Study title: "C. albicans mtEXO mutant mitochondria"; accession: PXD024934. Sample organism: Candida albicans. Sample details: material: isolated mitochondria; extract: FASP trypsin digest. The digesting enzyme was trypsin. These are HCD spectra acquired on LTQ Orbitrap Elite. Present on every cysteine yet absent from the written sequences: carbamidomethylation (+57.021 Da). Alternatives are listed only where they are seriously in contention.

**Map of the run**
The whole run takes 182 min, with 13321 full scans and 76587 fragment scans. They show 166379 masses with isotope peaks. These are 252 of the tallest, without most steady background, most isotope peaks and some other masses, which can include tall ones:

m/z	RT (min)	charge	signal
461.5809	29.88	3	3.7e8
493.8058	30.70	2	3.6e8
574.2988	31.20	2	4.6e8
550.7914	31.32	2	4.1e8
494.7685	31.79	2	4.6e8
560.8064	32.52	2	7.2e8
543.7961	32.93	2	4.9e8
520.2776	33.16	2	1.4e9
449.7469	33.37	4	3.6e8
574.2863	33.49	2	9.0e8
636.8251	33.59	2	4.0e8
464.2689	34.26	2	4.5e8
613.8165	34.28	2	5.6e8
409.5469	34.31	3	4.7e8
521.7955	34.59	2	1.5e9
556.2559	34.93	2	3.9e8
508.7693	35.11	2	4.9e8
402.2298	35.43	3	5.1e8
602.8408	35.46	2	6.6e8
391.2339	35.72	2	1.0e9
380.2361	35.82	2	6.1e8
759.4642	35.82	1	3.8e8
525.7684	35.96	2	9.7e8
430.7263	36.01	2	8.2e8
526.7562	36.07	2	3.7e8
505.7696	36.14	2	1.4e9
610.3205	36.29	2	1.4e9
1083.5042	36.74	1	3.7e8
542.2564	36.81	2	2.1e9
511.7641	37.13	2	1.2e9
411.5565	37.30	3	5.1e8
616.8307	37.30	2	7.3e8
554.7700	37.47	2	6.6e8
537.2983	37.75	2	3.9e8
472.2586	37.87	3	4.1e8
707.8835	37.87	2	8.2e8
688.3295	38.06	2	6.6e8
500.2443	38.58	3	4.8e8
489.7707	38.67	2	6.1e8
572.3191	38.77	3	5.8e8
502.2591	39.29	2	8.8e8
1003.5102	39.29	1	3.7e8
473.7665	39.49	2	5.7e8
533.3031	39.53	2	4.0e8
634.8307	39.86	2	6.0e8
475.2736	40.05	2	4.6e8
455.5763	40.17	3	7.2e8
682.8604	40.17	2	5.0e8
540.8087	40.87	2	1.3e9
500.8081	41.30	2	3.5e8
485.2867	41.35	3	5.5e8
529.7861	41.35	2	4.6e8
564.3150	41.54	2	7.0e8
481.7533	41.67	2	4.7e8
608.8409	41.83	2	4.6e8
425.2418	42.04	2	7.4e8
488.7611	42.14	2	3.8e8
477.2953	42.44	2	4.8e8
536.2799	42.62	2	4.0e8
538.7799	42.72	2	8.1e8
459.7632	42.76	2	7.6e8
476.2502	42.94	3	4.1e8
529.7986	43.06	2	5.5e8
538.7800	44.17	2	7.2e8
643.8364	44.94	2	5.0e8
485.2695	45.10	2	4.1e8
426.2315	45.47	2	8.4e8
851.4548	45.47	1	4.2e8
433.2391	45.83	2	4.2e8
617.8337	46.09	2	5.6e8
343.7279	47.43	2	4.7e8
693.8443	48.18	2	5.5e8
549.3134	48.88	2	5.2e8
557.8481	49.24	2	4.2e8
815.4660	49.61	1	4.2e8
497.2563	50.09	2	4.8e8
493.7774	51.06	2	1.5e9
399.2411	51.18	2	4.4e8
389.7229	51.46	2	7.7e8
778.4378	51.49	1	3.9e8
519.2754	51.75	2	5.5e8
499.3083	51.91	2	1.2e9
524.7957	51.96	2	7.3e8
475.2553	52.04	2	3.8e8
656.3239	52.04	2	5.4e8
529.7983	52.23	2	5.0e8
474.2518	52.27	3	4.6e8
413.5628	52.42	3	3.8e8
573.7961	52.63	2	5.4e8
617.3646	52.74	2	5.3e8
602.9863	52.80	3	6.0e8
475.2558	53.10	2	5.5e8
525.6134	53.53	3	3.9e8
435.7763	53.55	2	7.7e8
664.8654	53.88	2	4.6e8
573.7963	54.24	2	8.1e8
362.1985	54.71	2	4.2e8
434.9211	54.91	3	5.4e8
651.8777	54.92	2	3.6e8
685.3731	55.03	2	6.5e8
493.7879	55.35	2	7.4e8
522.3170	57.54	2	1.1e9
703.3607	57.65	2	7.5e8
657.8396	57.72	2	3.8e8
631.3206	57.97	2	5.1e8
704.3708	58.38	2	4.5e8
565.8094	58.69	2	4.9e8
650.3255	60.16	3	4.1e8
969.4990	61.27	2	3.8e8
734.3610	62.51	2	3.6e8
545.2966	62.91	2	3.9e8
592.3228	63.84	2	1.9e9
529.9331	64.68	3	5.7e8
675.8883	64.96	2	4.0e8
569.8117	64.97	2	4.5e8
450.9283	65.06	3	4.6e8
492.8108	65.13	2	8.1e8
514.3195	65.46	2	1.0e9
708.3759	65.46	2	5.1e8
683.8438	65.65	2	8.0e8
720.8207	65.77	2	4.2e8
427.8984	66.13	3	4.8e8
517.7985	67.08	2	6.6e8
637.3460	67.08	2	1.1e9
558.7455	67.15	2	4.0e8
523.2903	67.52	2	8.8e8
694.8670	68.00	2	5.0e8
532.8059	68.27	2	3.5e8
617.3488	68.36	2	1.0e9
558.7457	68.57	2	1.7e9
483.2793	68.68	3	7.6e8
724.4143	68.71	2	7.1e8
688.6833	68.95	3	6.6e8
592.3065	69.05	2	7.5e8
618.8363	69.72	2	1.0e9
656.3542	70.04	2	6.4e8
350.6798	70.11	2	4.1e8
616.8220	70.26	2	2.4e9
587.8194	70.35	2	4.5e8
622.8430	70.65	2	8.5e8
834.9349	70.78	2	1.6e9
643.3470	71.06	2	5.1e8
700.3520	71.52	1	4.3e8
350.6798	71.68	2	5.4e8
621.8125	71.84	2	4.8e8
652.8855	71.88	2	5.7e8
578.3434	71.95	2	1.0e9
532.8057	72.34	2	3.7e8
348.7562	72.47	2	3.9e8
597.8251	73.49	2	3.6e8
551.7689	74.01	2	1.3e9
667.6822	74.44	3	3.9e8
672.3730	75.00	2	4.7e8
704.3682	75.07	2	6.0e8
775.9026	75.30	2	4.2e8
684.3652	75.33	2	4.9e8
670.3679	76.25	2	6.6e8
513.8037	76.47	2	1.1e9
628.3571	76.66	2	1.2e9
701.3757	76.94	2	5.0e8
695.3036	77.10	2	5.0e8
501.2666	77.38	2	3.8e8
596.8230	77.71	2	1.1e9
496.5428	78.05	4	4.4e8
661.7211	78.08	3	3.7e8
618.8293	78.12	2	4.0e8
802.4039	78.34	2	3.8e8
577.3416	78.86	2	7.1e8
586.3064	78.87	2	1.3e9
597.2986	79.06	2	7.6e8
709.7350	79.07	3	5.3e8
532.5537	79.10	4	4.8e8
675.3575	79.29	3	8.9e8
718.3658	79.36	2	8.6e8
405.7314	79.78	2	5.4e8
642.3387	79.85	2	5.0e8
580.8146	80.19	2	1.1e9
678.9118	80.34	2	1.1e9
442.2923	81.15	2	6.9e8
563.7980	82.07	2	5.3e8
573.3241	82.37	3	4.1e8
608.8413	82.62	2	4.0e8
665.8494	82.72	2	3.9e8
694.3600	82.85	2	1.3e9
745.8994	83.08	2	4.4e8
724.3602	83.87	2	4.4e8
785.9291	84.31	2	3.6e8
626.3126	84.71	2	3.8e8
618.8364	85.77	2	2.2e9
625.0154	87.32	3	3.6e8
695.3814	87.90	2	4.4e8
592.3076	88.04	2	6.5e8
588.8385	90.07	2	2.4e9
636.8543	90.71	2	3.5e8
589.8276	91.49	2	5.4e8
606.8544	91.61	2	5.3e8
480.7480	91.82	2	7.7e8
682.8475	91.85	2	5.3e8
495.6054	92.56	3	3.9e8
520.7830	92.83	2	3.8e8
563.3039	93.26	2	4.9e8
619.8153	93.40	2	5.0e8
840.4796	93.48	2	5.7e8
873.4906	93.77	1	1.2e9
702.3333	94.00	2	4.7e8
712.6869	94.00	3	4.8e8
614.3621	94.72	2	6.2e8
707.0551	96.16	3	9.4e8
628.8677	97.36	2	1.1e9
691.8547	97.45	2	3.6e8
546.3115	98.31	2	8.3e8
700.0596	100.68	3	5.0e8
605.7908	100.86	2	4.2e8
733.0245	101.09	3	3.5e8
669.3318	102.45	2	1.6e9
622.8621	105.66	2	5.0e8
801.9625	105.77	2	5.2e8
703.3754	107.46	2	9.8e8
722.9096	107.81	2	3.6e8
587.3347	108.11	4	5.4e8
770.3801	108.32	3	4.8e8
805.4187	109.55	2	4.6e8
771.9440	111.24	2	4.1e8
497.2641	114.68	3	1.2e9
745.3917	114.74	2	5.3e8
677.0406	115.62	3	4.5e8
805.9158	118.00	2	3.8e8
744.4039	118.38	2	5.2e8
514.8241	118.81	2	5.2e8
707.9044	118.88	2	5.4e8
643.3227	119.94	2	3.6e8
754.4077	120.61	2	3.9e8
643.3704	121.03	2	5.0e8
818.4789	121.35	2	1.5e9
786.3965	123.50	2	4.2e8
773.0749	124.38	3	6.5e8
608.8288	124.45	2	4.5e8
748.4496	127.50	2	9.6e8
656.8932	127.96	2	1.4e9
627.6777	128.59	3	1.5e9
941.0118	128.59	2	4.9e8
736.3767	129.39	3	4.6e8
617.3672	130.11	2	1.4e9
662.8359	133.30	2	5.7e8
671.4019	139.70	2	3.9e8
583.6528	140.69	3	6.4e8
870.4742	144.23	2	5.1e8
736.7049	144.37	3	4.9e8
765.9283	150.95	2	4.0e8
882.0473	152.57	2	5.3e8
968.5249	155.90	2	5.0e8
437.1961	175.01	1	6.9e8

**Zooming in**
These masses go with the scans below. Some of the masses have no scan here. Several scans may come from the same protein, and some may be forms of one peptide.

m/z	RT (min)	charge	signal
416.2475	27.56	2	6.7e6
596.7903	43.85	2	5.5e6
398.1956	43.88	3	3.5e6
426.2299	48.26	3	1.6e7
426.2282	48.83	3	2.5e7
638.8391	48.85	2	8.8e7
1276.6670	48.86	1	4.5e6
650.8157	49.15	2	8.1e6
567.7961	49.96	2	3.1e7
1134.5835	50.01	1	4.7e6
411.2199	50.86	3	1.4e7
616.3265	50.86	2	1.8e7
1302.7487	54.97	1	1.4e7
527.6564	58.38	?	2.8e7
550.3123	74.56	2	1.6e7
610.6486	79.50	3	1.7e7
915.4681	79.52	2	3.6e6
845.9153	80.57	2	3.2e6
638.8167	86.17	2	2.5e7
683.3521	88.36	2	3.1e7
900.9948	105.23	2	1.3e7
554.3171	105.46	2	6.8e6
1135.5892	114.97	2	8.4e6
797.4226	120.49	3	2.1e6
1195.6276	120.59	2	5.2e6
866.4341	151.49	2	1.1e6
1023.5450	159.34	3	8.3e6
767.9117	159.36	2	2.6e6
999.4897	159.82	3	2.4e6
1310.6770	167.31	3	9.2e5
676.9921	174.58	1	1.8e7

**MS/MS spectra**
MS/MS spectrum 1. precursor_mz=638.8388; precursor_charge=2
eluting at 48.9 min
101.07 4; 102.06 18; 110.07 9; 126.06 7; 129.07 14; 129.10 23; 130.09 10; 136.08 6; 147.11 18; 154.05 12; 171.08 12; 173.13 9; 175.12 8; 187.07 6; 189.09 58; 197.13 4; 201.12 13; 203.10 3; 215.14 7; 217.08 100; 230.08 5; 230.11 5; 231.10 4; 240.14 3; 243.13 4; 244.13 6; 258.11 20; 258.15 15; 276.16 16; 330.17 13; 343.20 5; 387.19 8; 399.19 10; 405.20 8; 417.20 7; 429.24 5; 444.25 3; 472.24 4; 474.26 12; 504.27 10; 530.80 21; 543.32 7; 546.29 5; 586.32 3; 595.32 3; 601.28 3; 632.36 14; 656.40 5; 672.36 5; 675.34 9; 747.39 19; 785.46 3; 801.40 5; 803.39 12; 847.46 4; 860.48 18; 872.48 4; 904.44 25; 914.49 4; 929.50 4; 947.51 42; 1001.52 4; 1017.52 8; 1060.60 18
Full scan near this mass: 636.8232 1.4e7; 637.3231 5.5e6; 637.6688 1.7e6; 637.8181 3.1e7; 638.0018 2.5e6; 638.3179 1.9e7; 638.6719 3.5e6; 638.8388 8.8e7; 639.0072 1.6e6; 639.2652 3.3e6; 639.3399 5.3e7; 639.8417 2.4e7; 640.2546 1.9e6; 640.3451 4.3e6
Suggested sequence: SELSLDKVEEK [99%]
Peak assignments:
immonium E: 102.06
y1-H2O: 129.10
y1-NH3: 130.09
y1: 147.11
LS-CO internal: 173.13
a2: 189.09
LS internal: 201.12
EL-CO internal: 215.14
b2: 217.08
EL internal: 243.13
DK internal: 244.13
y2-H2O: 258.15
y2: 276.16
b3: 330.17
DKV internal: 343.20
y3-H2O: 387.19
b4-H2O: 399.19
y3: 405.20
b4: 417.20
LSLD internal: 429.24
SLDK internal: 444.25
DKVE internal: 472.24
y8++: 474.26
y4: 504.27
y9++: 530.80
y10-H2O++: 586.32
y10++: 595.32
y5: 632.36
y6: 747.39
y7: 860.48
b8: 872.48
y8-H2O: 929.50
y8: 947.51
b9: 1001.52
y9: 1060.60

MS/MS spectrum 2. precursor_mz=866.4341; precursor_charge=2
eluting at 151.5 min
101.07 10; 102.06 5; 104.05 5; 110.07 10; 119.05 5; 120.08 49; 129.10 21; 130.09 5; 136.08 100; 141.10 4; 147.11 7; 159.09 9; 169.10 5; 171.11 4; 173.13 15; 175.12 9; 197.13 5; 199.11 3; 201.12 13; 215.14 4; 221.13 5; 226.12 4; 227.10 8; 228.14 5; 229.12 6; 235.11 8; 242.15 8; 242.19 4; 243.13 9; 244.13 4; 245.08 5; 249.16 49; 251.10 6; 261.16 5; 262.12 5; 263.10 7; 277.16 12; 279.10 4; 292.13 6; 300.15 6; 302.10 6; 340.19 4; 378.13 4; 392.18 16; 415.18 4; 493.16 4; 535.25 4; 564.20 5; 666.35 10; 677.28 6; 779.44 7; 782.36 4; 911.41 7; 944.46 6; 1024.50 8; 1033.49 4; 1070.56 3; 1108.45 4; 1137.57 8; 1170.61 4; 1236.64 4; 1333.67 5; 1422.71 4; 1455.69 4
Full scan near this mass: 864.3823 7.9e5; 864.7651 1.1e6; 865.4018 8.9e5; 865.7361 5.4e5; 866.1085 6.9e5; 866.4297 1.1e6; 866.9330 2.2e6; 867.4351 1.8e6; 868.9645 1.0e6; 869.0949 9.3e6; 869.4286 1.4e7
Suggested sequence: YLDFDDALLKDYQL [90%]
Peak assignments:
immonium Q: 101.07
immonium F: 120.08
immonium Y: 136.08
LD-CO internal: 201.12
LD internal: 229.12
DF-CO internal: 235.11
y2-H2O: 242.15
LK internal: 242.19
y2-NH3: 243.13
KD internal: 244.13
a2: 249.16
DY-CO internal: 251.10
DF internal: 263.10
b2: 277.16
DY internal: 279.10
YQ internal: 292.13
DAL internal: 300.15
DDA internal: 302.10
DFD internal: 378.13
b3: 392.18
DDAL internal: 415.18
DFDD internal: 493.16
KDYQ internal: 535.25
y5: 666.35
y6: 779.44

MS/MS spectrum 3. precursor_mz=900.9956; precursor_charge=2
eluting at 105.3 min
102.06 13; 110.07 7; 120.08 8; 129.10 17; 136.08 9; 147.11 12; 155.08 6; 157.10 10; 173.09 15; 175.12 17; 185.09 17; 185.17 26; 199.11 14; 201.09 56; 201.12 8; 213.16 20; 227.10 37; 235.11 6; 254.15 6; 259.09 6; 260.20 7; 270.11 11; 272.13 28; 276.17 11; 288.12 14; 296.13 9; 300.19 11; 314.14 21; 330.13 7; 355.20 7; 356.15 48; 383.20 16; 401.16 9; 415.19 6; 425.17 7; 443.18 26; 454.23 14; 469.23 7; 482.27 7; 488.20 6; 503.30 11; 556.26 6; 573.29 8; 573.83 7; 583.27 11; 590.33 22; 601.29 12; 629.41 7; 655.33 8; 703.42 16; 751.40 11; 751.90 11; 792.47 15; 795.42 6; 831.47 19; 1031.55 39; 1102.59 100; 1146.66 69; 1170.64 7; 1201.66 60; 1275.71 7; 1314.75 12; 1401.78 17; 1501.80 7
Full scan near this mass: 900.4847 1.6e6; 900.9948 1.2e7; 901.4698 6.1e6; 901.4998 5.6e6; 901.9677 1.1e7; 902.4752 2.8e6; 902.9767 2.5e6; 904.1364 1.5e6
Suggested sequence: LVSPEEPGTVYANLALK [99%]
Peak assignments:
immonium E: 102.06
y1-H2O: 129.10
immonium Y: 136.08
y1: 147.11
a2: 185.17
b2: 213.16
y2: 260.20
SPE-H2O internal: 296.13
b3: 300.19
SPE internal: 314.14
PGTV internal: 355.20
PEE internal: 356.15
SPEE internal: 443.18
y11++: 573.83
y6: 629.41
b6: 655.33
y14++: 751.40
y14++ M+1: 751.90
y7: 792.47
y11: 1146.66
y12: 1275.71
y14: 1501.80

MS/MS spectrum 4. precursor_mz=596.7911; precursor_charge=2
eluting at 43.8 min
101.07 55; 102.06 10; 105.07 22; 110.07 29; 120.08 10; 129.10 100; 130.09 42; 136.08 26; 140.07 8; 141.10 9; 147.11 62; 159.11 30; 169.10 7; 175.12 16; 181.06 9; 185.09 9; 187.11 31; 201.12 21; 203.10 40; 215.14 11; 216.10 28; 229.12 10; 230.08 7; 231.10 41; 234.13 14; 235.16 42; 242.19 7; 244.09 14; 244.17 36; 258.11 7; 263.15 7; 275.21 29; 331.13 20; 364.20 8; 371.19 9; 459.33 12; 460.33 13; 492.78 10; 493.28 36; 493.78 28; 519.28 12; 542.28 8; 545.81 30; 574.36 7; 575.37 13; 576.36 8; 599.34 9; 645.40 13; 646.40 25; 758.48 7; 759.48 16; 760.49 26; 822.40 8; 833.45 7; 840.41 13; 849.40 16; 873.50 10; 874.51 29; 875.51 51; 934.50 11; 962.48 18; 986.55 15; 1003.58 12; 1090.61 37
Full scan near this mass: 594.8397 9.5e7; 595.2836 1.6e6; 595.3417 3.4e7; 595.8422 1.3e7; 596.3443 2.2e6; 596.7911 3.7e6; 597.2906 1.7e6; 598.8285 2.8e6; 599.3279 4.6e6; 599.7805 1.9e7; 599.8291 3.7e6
Suggested sequence: TELGDHMYVK [90%]
Peak assignments:
immonium E: 102.06
immonium H: 110.07
y1-H2O: 129.10
y1-NH3: 130.09
immonium Y: 136.08
y1: 147.11
a2: 203.10
b2: 231.10
y7: 849.40
y8: 962.48

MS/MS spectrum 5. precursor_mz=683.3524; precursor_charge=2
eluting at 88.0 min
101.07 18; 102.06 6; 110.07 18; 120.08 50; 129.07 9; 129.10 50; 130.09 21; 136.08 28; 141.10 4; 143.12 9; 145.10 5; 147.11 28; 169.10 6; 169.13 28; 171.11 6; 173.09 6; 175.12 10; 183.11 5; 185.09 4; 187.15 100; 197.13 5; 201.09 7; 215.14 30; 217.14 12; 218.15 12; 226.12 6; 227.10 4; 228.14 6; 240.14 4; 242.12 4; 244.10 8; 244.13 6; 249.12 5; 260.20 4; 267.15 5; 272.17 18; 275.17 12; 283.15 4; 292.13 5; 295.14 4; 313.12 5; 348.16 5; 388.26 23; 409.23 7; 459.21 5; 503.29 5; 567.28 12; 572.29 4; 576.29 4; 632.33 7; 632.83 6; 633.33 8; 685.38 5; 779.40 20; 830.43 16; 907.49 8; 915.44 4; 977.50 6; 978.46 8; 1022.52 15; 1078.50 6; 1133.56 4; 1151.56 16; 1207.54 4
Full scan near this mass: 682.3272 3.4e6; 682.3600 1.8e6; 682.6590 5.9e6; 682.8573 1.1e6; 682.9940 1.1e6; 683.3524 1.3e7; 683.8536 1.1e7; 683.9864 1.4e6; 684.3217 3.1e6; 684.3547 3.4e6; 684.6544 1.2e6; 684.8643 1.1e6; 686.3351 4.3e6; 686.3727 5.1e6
Suggested sequence: QNKIYSEDLQK [60%]; TINEQIDYELK [10%]
The evidence is split between these peptides.
Peak assignments, taking the likeliest candidate:
a1: 101.07
immonium E: 102.06
y1-H2O: 129.10
y1-NH3: 130.09
immonium Y: 136.08
y1: 147.11
y2: 275.17
y3: 388.26
y4: 503.29
y5: 632.33
y8-H2O: 977.50
b8: 978.46

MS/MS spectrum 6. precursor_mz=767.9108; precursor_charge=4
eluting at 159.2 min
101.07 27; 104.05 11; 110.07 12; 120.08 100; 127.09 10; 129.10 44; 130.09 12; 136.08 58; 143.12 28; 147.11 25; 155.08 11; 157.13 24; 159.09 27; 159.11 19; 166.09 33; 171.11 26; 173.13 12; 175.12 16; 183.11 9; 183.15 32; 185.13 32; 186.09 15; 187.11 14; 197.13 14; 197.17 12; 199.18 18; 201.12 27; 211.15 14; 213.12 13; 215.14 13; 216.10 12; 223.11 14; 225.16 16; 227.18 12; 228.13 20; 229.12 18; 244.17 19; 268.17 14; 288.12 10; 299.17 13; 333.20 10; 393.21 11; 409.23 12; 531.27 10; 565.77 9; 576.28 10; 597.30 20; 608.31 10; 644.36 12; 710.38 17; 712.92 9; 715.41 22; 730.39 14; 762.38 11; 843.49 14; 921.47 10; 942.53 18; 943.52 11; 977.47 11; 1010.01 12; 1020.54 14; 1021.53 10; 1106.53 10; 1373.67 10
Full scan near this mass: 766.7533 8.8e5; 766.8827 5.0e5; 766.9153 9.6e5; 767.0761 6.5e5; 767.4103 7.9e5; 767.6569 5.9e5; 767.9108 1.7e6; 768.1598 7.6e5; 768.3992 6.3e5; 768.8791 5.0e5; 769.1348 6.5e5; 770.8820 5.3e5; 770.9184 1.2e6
Suggested sequence: FGQLNAVIANAGVLDPIGPIENTSVDQWK with an M+2 precursor [85%]
Peak assignments:
immonium Q: 101.07
immonium F: 120.08
y1-H2O: 129.10
y1-NH3: 130.09
y1: 147.11
immonium W: 159.09
AGV internal: 228.13
PIG internal: 268.17
GQL internal: 299.17
y2: 333.20
y4: 576.28
b7: 730.39
y6: 762.38
y8: 977.47
y9: 1106.53
y12: 1373.67

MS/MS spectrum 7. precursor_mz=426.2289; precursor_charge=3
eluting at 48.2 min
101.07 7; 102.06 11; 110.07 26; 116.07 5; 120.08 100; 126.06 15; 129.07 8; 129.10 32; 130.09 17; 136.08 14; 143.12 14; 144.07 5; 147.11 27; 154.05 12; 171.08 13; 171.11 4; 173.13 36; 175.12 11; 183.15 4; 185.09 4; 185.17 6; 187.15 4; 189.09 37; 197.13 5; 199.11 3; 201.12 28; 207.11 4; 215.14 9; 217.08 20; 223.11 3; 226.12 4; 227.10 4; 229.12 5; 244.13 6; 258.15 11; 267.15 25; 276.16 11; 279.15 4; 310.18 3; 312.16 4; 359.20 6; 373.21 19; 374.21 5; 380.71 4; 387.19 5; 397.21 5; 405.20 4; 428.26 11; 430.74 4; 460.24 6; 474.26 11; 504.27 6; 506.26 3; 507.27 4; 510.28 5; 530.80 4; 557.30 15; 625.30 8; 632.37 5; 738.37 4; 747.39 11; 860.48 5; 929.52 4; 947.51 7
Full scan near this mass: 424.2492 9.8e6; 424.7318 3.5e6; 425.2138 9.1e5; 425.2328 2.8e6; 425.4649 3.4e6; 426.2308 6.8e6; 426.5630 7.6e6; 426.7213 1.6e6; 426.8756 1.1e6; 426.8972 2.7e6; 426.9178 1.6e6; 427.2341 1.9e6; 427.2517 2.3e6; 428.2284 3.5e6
The same neutral mass as scan 1, in a different charge state. Shared peaks include scan 1's y3, y4, y5, y6, y7, y8, y8++ and y9++.
Suggested sequence: SELSLDKVEEK [99%]
Peak assignments:
immonium E: 102.06
y1-H2O: 129.10
y1-NH3: 130.09
y1: 147.11
a2: 189.09
b2: 217.08
y2-H2O: 258.15
y2: 276.16
b3-H2O: 312.16
y3-H2O: 387.19
y3: 405.20
y7++: 430.74
y8++: 474.26
y4: 504.27
y9++: 530.80
y5: 632.37
y6: 747.39
y7: 860.48
y8: 947.51

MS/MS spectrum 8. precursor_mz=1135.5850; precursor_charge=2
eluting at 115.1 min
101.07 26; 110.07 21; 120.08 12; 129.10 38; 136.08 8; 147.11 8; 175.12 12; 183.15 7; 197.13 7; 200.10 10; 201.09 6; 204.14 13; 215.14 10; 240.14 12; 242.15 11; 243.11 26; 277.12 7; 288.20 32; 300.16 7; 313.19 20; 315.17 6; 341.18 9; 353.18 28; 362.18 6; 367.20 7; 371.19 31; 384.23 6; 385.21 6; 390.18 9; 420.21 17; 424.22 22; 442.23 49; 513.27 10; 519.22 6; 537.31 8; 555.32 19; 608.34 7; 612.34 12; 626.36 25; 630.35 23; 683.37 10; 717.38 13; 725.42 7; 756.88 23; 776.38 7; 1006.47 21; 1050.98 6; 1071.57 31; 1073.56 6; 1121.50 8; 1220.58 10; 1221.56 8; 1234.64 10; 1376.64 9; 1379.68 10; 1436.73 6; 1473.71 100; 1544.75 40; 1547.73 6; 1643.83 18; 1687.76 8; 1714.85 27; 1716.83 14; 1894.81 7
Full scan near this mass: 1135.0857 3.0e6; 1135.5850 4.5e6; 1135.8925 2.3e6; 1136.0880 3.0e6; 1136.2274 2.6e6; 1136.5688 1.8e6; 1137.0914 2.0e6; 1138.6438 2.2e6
Suggested sequence: EIQAIAVAPGVVDTEMQNDIR with an M+1 precursor [99%]
Peak assignments:
immonium Q: 101.07
y1: 175.12
QA internal: 200.10
a2: 215.14
IQ internal: 242.15
QN internal: 243.11
y2: 288.20
IQA internal: 313.19
b3-H2O: 353.18
b3: 371.19
QAIA internal: 384.23
b4-H2O: 424.22
b4: 442.23
b5-H2O: 537.31
b5: 555.32
b6-H2O: 608.34
b6: 626.36
b7: 725.42
y6: 776.38
y8: 1006.47
y9: 1121.50
y12: 1376.64
y13: 1473.71
y14: 1544.75
y16: 1714.85

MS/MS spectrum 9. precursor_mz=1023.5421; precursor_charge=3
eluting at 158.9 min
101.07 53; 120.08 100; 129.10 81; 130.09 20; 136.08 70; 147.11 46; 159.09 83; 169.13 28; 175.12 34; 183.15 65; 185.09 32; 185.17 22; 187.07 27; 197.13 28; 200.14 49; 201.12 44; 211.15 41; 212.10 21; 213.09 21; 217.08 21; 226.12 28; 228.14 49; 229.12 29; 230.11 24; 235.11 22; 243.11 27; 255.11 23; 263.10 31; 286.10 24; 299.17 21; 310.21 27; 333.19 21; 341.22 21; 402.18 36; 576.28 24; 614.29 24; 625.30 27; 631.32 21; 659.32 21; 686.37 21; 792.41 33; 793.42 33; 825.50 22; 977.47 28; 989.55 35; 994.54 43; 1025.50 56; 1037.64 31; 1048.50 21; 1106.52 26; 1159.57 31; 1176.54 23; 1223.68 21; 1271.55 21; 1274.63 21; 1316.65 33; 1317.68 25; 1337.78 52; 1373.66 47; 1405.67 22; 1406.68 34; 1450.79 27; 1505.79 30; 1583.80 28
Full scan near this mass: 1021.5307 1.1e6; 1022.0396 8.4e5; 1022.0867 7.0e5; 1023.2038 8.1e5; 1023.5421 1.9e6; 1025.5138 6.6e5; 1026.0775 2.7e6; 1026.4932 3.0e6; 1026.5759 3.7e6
Suggested sequence: FGQLNAVIANAGVLDPIGPIENTSVDQWK with an M+2 precursor [85%]
Peak assignments:
immonium Q: 101.07
immonium F: 120.08
y1-H2O: 129.10
y1-NH3: 130.09
y1: 147.11
immonium W: 159.09
AGV internal: 228.14
NAG internal: 243.11
GQL internal: 299.17
y2: 333.19
y4: 576.28
b6-NH3: 614.29
b6: 631.32
y14++: 792.41
y8: 977.47
y9: 1106.52
y11: 1316.65
y12: 1373.66
y14: 1583.80

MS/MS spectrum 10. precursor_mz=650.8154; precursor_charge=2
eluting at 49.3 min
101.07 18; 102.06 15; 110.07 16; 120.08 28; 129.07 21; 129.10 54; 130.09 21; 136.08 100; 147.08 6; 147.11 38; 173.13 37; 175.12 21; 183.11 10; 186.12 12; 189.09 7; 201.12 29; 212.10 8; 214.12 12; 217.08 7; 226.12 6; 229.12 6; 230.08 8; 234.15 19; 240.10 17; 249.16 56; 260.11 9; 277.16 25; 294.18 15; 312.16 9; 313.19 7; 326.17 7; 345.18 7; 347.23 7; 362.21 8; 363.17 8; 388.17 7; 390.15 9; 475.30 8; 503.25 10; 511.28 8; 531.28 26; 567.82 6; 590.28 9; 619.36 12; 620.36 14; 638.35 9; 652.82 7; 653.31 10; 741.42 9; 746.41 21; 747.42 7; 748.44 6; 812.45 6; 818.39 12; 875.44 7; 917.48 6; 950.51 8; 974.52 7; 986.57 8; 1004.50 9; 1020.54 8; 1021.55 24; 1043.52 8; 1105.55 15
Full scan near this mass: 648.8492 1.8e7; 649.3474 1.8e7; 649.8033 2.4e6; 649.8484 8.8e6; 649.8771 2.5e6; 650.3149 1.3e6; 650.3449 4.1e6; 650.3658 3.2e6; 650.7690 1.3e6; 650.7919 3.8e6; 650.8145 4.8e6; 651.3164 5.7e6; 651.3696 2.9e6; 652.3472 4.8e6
Suggested sequence: EQGNSFYLQSK [99%]
Peak assignments:
immonium Q: 101.07
a1: 102.06
immonium F: 120.08
y1-H2O: 129.10
y1-NH3: 130.09
immonium Y: 136.08
y1: 147.11
y2: 234.15
b2-H2O: 240.10
y3-NH3: 345.18
y3: 362.21
y4: 475.30
y5: 638.35
y9: 1043.52

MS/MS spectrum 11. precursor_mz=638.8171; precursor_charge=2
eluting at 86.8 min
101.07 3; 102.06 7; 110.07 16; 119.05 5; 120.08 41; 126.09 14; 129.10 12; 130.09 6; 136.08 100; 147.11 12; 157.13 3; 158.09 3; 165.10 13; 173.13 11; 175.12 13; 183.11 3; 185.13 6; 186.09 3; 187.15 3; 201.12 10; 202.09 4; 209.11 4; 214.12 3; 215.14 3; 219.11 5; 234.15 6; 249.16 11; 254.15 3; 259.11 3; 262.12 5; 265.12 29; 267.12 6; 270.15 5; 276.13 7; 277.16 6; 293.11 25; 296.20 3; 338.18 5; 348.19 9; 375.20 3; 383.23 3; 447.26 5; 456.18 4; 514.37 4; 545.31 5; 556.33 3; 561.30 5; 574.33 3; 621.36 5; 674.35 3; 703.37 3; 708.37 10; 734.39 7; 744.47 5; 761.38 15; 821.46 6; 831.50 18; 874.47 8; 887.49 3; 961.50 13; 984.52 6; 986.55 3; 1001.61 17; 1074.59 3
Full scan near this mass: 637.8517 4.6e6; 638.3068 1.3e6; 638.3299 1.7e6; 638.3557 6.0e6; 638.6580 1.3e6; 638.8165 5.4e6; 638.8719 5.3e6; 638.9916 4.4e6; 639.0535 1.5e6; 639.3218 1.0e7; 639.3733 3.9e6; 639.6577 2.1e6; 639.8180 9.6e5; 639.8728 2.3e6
Suggested sequence: YEYLFNVNSK [99%]
Peak assignments:
immonium E: 102.06
immonium F: 120.08
y1-H2O: 129.10
y1-NH3: 130.09
immonium Y: 136.08
y1: 147.11
NV internal: 214.12
y2: 234.15
YL-CO internal: 249.16
FN internal: 262.12
a2: 265.12
YL internal: 277.16
b2: 293.11
y3: 348.19
LFN internal: 375.20
y4: 447.26
b3: 456.18
y5: 561.30
y6: 708.37
y7: 821.46
y8: 984.52

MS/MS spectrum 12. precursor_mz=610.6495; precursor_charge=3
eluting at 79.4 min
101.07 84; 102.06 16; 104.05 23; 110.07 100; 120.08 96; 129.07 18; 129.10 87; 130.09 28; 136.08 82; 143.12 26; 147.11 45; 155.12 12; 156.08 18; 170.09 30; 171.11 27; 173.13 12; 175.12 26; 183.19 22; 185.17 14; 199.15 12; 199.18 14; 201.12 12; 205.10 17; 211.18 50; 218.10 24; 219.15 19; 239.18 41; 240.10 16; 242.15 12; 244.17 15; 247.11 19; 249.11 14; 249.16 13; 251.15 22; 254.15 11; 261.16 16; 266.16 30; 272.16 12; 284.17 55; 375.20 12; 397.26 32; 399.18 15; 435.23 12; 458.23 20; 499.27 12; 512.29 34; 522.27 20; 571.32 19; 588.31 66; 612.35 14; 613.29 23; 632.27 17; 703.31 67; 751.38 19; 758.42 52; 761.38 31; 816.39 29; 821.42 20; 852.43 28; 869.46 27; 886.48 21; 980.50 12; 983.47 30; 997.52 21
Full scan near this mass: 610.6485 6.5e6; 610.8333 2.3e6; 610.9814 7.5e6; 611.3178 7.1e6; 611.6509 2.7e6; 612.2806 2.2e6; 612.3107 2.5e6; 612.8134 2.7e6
Suggested sequence: NMKEEALQQFVDLHK [99%]
Peak assignments:
immonium Q: 101.07
immonium E: 102.06
immonium M: 104.05
immonium H: 110.07
immonium F: 120.08
y1-H2O: 129.10
y1-NH3: 130.09
y1: 147.11
a2: 218.10
y2-H2O: 266.16
y2: 284.17
QFV internal: 375.20
y3: 397.26
y7-NH3++: 435.23
KEEA internal: 458.23
y4: 512.29
b5: 632.27
b6: 703.31
y6: 758.42
b7: 816.39
y7-NH3: 869.46
y7: 886.48
y8-NH3: 997.52

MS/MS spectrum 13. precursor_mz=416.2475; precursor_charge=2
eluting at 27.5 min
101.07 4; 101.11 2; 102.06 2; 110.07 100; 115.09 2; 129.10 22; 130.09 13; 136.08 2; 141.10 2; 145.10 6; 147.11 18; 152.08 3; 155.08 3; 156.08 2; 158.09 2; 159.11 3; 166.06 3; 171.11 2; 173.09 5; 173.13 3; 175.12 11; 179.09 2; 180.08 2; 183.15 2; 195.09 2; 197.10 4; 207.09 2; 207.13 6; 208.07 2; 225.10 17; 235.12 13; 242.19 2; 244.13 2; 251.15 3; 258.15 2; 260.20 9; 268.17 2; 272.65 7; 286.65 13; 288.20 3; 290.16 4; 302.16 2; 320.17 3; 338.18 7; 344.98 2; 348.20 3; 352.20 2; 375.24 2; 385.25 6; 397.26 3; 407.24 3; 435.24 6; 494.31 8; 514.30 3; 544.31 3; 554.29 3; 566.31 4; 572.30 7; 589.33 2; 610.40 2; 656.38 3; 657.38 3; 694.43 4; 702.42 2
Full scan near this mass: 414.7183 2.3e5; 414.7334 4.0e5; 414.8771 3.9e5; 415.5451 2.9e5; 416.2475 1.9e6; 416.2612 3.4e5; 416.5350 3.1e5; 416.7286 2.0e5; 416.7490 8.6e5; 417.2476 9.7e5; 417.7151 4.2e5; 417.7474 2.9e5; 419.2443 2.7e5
Suggested sequence: HSLPHLK [99%]
Peak assignments:
immonium K: 101.11
immonium H: 110.07
y1-H2O: 129.10
y1-NH3: 130.09
y1: 147.11
a2: 197.10
b2-H2O: 207.09
PH-CO internal: 207.13
b2: 225.10
PH internal: 235.12
y2-H2O: 242.19
HL internal: 251.15
y2: 260.20
b5++: 286.65
b3-H2O: 320.17
b3: 338.18
LPH internal: 348.20
y3: 397.26
parent-H2O++: 407.24
b4: 435.24
y4: 494.31
a5: 544.31
b5-H2O: 554.29
b5: 572.30
y6: 694.43

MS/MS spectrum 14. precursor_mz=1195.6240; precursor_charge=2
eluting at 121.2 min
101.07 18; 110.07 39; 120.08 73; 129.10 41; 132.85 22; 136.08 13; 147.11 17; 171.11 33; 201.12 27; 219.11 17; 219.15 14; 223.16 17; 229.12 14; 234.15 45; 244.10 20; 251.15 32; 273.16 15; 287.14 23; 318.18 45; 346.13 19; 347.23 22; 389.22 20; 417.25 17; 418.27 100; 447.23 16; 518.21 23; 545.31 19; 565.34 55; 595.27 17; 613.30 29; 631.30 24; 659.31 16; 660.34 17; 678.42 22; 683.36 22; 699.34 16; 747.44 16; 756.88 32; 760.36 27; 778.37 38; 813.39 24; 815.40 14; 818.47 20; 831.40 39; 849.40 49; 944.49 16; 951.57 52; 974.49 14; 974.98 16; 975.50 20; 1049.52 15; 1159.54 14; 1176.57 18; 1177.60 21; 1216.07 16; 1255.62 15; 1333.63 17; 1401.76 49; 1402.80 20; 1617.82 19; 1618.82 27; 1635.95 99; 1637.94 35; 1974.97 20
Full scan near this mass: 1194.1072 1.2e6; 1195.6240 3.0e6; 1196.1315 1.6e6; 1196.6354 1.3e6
Suggested sequence: VAFVAGDITDPATSNIAVETAISK [90%]
Peak assignments:
immonium F: 120.08
y1-H2O: 129.10
y1: 147.11
b2: 171.11
y2: 234.15
AGD internal: 244.10
b3: 318.18
y3: 347.23
AFVA internal: 389.22
b4: 417.25
y4: 418.27
b6: 545.31
b7: 660.34
y7: 747.44
y8: 818.47
y14: 1401.76
y16: 1617.82
y16 M+1: 1618.82

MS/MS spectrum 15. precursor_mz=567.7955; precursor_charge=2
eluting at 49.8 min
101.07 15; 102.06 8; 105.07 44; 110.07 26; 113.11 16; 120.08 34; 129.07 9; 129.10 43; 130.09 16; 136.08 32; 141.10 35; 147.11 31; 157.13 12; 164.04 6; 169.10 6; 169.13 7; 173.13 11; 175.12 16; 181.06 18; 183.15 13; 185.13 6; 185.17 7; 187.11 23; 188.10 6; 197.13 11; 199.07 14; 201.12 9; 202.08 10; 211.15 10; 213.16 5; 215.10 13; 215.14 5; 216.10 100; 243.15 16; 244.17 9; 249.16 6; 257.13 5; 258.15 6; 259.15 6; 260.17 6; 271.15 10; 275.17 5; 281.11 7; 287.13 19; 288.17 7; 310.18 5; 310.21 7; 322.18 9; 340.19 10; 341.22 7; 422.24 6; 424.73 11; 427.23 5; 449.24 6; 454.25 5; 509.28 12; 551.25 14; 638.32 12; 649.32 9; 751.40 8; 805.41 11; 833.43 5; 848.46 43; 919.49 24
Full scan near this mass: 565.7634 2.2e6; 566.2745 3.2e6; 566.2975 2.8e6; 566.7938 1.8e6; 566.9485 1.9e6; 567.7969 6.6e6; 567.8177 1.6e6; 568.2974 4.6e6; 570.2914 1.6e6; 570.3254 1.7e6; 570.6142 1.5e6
Suggested sequence: SQAPLESFQK [99%]
Peak assignments:
immonium Q: 101.07
immonium E: 102.06
immonium F: 120.08
y1-H2O: 129.10
y1-NH3: 130.09
y1: 147.11
a2: 188.10
b2-NH3: 199.07
b2: 216.10
y2-NH3: 258.15
a3: 259.15
y2: 275.17
b3: 287.13
PLE-H2O internal: 322.18
PLE internal: 340.19
y3: 422.24
y7++: 424.73
y4: 509.28
y5: 638.32
y6: 751.40
y7: 848.46
y8: 919.49

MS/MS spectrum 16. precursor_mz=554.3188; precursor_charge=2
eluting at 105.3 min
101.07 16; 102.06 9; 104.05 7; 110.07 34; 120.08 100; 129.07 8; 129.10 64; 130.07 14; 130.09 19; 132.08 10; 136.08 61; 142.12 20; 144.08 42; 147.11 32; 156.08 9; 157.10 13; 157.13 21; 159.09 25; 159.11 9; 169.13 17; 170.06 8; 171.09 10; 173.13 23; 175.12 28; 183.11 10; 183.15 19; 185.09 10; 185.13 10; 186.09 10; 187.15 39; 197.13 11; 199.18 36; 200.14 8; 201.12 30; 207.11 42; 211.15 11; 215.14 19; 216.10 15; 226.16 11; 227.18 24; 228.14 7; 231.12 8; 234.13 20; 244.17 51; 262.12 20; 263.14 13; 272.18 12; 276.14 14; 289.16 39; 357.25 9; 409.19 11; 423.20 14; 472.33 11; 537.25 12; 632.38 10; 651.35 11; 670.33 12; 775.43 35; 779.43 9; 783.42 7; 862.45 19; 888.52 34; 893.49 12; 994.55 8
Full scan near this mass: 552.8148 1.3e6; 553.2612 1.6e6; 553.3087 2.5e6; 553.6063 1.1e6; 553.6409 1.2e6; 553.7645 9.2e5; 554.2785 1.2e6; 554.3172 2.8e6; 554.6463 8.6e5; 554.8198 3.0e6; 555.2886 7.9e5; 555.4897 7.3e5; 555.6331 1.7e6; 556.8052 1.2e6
Suggested sequence: ITNFFQIPK [99%]
Peak assignments:
immonium Q: 101.07
immonium F: 120.08
y1-H2O: 129.10
y1-NH3: 130.09
y1: 147.11
a2: 187.15
b2-H2O: 197.13
b2: 215.14
y2-H2O: 226.16
y2: 244.17
y3: 357.25
NFF internal: 409.19
FFQ internal: 423.20
NFFQ internal: 537.25
y5: 632.38
y7: 893.49
y8: 994.55

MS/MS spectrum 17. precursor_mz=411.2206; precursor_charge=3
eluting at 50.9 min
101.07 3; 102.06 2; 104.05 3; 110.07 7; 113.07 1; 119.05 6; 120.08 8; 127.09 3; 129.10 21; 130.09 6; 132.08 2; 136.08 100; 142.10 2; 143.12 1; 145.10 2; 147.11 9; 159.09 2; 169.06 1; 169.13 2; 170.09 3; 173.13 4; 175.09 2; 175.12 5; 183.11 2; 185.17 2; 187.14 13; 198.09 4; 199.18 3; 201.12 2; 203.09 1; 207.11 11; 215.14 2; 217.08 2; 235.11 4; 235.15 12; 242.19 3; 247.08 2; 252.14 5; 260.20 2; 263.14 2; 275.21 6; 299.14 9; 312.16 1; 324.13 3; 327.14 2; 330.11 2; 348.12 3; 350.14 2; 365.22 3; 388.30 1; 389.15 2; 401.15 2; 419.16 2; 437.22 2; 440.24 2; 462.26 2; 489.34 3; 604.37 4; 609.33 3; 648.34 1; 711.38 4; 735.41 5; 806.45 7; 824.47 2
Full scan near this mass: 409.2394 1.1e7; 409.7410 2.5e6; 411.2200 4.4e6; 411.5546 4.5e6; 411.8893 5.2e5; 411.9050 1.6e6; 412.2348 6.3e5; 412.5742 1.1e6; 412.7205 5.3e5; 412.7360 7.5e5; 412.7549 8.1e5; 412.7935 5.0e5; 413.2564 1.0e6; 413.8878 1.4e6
Suggested sequence: VYYAMDTLKK [99%]
Peak assignments:
immonium M: 104.05
y1-H2O: 129.10
y1-NH3: 130.09
immonium Y: 136.08
y1: 147.11
AM-CO internal: 175.09
TL-CO internal: 187.14
AM internal: 203.09
YA-CO internal: 207.11
TL internal: 215.14
DT internal: 217.08
YA internal: 235.11
a2: 235.15
LK internal: 242.19
MD internal: 247.08
b2: 263.14
y2: 275.21
YY-CO internal: 299.14
YY internal: 327.14
MDT-H2O internal: 330.11
MDT internal: 348.12
AMDT internal: 419.16
y4: 489.34
y5: 604.37
y6: 735.41
y7: 806.45

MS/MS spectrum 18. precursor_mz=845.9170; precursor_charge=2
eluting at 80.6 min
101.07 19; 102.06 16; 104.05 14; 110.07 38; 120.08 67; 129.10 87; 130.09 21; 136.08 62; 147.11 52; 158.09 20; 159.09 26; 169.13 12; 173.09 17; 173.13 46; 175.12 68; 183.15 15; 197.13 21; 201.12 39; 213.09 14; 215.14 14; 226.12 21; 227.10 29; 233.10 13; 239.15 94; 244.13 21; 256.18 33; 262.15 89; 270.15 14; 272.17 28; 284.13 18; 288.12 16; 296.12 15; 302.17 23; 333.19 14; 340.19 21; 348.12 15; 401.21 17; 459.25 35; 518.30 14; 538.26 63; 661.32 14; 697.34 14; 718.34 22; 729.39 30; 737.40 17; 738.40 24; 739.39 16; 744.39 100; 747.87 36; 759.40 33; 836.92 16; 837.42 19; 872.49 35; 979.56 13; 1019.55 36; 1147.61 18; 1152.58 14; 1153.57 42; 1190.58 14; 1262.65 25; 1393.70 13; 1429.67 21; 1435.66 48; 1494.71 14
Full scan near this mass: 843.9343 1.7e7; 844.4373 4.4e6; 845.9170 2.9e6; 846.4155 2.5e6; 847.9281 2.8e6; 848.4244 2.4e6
Suggested sequence: VRPLEEQWDFESR [90%]
Peak assignments:
immonium Q: 101.07
immonium E: 102.06
immonium F: 120.08
y1-NH3: 158.09
immonium W: 159.09
y1: 175.12
b2-NH3: 239.15
b2: 256.18
y2: 262.15
PLE internal: 340.19
y4: 538.26
b9: 1153.57
b11: 1429.67
y11: 1435.66

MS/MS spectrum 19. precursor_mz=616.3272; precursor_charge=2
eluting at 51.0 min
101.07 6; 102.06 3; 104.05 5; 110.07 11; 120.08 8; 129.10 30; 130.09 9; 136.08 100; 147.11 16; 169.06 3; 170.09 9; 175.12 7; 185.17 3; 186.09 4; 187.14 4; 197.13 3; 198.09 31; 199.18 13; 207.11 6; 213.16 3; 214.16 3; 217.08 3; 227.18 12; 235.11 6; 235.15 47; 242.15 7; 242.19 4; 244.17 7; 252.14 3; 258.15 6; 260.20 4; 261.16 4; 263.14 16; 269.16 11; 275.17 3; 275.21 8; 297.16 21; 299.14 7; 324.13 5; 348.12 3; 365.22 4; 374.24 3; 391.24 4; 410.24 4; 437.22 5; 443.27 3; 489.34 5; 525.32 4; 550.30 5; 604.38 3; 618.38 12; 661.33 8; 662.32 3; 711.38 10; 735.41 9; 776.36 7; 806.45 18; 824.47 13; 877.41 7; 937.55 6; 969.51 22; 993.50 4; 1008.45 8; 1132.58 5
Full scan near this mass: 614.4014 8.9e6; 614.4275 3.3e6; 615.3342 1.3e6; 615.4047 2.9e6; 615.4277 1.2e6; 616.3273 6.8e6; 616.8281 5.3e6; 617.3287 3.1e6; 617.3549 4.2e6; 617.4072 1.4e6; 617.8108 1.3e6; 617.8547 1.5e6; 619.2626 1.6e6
The same neutral mass as scan 17, at another charge and at about the same time. Recurring here: scan 17's b2, y1, y2, y4, y6 and y7.
Suggested sequence: VYYAMDTLKK [99%]
Peak assignments:
immonium M: 104.05
y1-H2O: 129.10
y1-NH3: 130.09
immonium Y: 136.08
y1: 147.11
YA-CO internal: 207.11
DT internal: 217.08
YA internal: 235.11
a2: 235.15
LK internal: 242.19
b2: 263.14
y2: 275.21
MDT internal: 348.12
y4: 489.34
y6: 735.41
y7: 806.45
y8: 969.51
y9: 1132.58

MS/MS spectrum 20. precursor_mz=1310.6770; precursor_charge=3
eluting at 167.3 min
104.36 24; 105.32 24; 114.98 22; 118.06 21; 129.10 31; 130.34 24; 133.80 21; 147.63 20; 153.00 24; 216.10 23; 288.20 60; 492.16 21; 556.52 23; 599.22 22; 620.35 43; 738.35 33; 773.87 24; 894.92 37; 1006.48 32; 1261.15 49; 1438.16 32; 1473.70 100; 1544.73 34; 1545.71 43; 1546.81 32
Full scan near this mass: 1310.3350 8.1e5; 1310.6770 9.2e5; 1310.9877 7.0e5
Suggested sequence: AALNHLMYSLASEEKEIQAIAVAPGVVDTEMQNDIR with an M+3 precursor [60%]
Peak assignments:
y2: 288.20
b6: 620.35
y13: 1473.70
y14: 1544.73

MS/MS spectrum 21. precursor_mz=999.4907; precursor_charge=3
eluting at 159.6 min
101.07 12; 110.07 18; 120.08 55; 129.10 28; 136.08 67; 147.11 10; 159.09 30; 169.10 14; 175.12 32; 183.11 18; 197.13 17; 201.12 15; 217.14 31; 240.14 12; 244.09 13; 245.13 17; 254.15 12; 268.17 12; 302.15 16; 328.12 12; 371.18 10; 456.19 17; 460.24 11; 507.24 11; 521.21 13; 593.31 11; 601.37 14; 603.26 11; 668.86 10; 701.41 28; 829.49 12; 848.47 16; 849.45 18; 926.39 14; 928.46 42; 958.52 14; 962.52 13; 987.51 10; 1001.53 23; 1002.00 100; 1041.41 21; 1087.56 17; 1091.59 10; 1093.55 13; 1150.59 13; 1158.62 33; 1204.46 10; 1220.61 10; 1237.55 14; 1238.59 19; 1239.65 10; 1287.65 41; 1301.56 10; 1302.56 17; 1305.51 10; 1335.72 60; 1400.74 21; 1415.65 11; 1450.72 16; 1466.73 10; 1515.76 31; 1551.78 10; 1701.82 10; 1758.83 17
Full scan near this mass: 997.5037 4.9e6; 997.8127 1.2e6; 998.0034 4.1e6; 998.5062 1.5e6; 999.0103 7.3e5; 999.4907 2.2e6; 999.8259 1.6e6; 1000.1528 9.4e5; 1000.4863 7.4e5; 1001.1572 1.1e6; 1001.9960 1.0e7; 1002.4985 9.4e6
Suggested sequence: EGHTDSDLADYTGVTVPFGSVFPLCLAK [90%]
Peak assignments:
immonium H: 110.07
immonium F: 120.08
y1-H2O: 129.10
immonium Y: 136.08
y1: 147.11
y2-NH3: 201.12
PFG internal: 302.15
PLC internal: 371.18
b10++: 521.21
y6: 701.41
y7: 848.47
b9: 926.39
b10: 1041.41
y10: 1091.59
b11: 1204.46
y23-NH3++: 1220.61
b12: 1305.51
y12: 1335.72

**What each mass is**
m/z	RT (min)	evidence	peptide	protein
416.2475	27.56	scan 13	HSLPHLK	FMA1
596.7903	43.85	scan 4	TELGDHMYVK	OBPALPHA
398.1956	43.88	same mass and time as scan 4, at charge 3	TELGDHMYVK	OBPALPHA
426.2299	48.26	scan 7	SELSLDKVEEK	PAM16
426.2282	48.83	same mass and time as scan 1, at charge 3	SELSLDKVEEK	PAM16
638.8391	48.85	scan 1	SELSLDKVEEK	PAM16
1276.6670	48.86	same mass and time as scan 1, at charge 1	SELSLDKVEEK	PAM16
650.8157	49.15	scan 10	EQGNSFYLQSK	PAM16
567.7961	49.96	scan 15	SQAPLESFQK	FMA1
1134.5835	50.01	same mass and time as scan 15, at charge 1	SQAPLESFQK	FMA1
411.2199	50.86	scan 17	VYYAMDTLKK	PAM16
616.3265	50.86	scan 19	VYYAMDTLKK	PAM16
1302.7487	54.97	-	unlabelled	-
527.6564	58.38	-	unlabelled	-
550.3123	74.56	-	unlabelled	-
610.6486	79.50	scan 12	NMKEEALQQFVDLHK	FMA1
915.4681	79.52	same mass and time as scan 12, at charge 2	NMKEEALQQFVDLHK	FMA1
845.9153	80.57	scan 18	VRPLEEQWDFESR	OBPALPHA
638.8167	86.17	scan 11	YEYLFNVNSK	PAM16
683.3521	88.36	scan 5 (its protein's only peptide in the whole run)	QNKIYSEDLQK (uncertain)	Autophagy-related protein 25 (A0A1D8PHN4), if the peptide is right (rests on one peptide)
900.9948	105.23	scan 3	LVSPEEPGTVYANLALK	FMA1
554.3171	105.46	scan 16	ITNFFQIPK	OBPALPHA
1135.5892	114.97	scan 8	EIQAIAVAPGVVDTEMQNDIR with an M+1 precursor	FMA1
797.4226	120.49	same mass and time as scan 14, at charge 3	VAFVAGDITDPATSNIAVETAISK	FMA1
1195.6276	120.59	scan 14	VAFVAGDITDPATSNIAVETAISK	FMA1
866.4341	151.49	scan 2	YLDFDDALLKDYQL	FMA1
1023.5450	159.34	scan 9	FGQLNAVIANAGVLDPIGPIENTSVDQWK with an M+2 precursor	FMA1
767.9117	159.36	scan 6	FGQLNAVIANAGVLDPIGPIENTSVDQWK with an M+2 precursor	FMA1
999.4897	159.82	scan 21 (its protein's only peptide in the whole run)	EGHTDSDLADYTGVTVPFGSVFPLCLAK	Major facilitator superfamily (MFS) profile domain-containing protein (A0A1D8PDZ8) (rests on one peptide)
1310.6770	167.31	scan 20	AALNHLMYSLASEEKEIQAIAVAPGVVDTEMQNDIR with an M+3 precursor (uncertain)	FMA1, if the peptide is right
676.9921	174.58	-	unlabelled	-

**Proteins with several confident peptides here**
- Scans 1, 7, 10, 11, 17 and 19: 4 peptides of Mitochondrial import inner membrane translocase subunit TIM16 (PAM16, Q59ZW9). These scans cover residues 63-104 of its 121 residues.
- Scans 2, 3, 6, 8, 9, 12, 13, 14 and 15: 8 peptides of Fma1p (FMA1, A0A1D8PDA4). These scans cover residues 36-45, 52-104, 120-126, 170-190, 196-210, 214-230 and 240-253 of its 253 residues. Scan 20 may belong here too.
- Scans 4, 16 and 18: 3 peptides of Oxysterol-binding protein-like protein OBPalpha (OBPALPHA, Q9UW21). These scans cover residues 77-85, 224-233 and 308-320 of its 429 residues.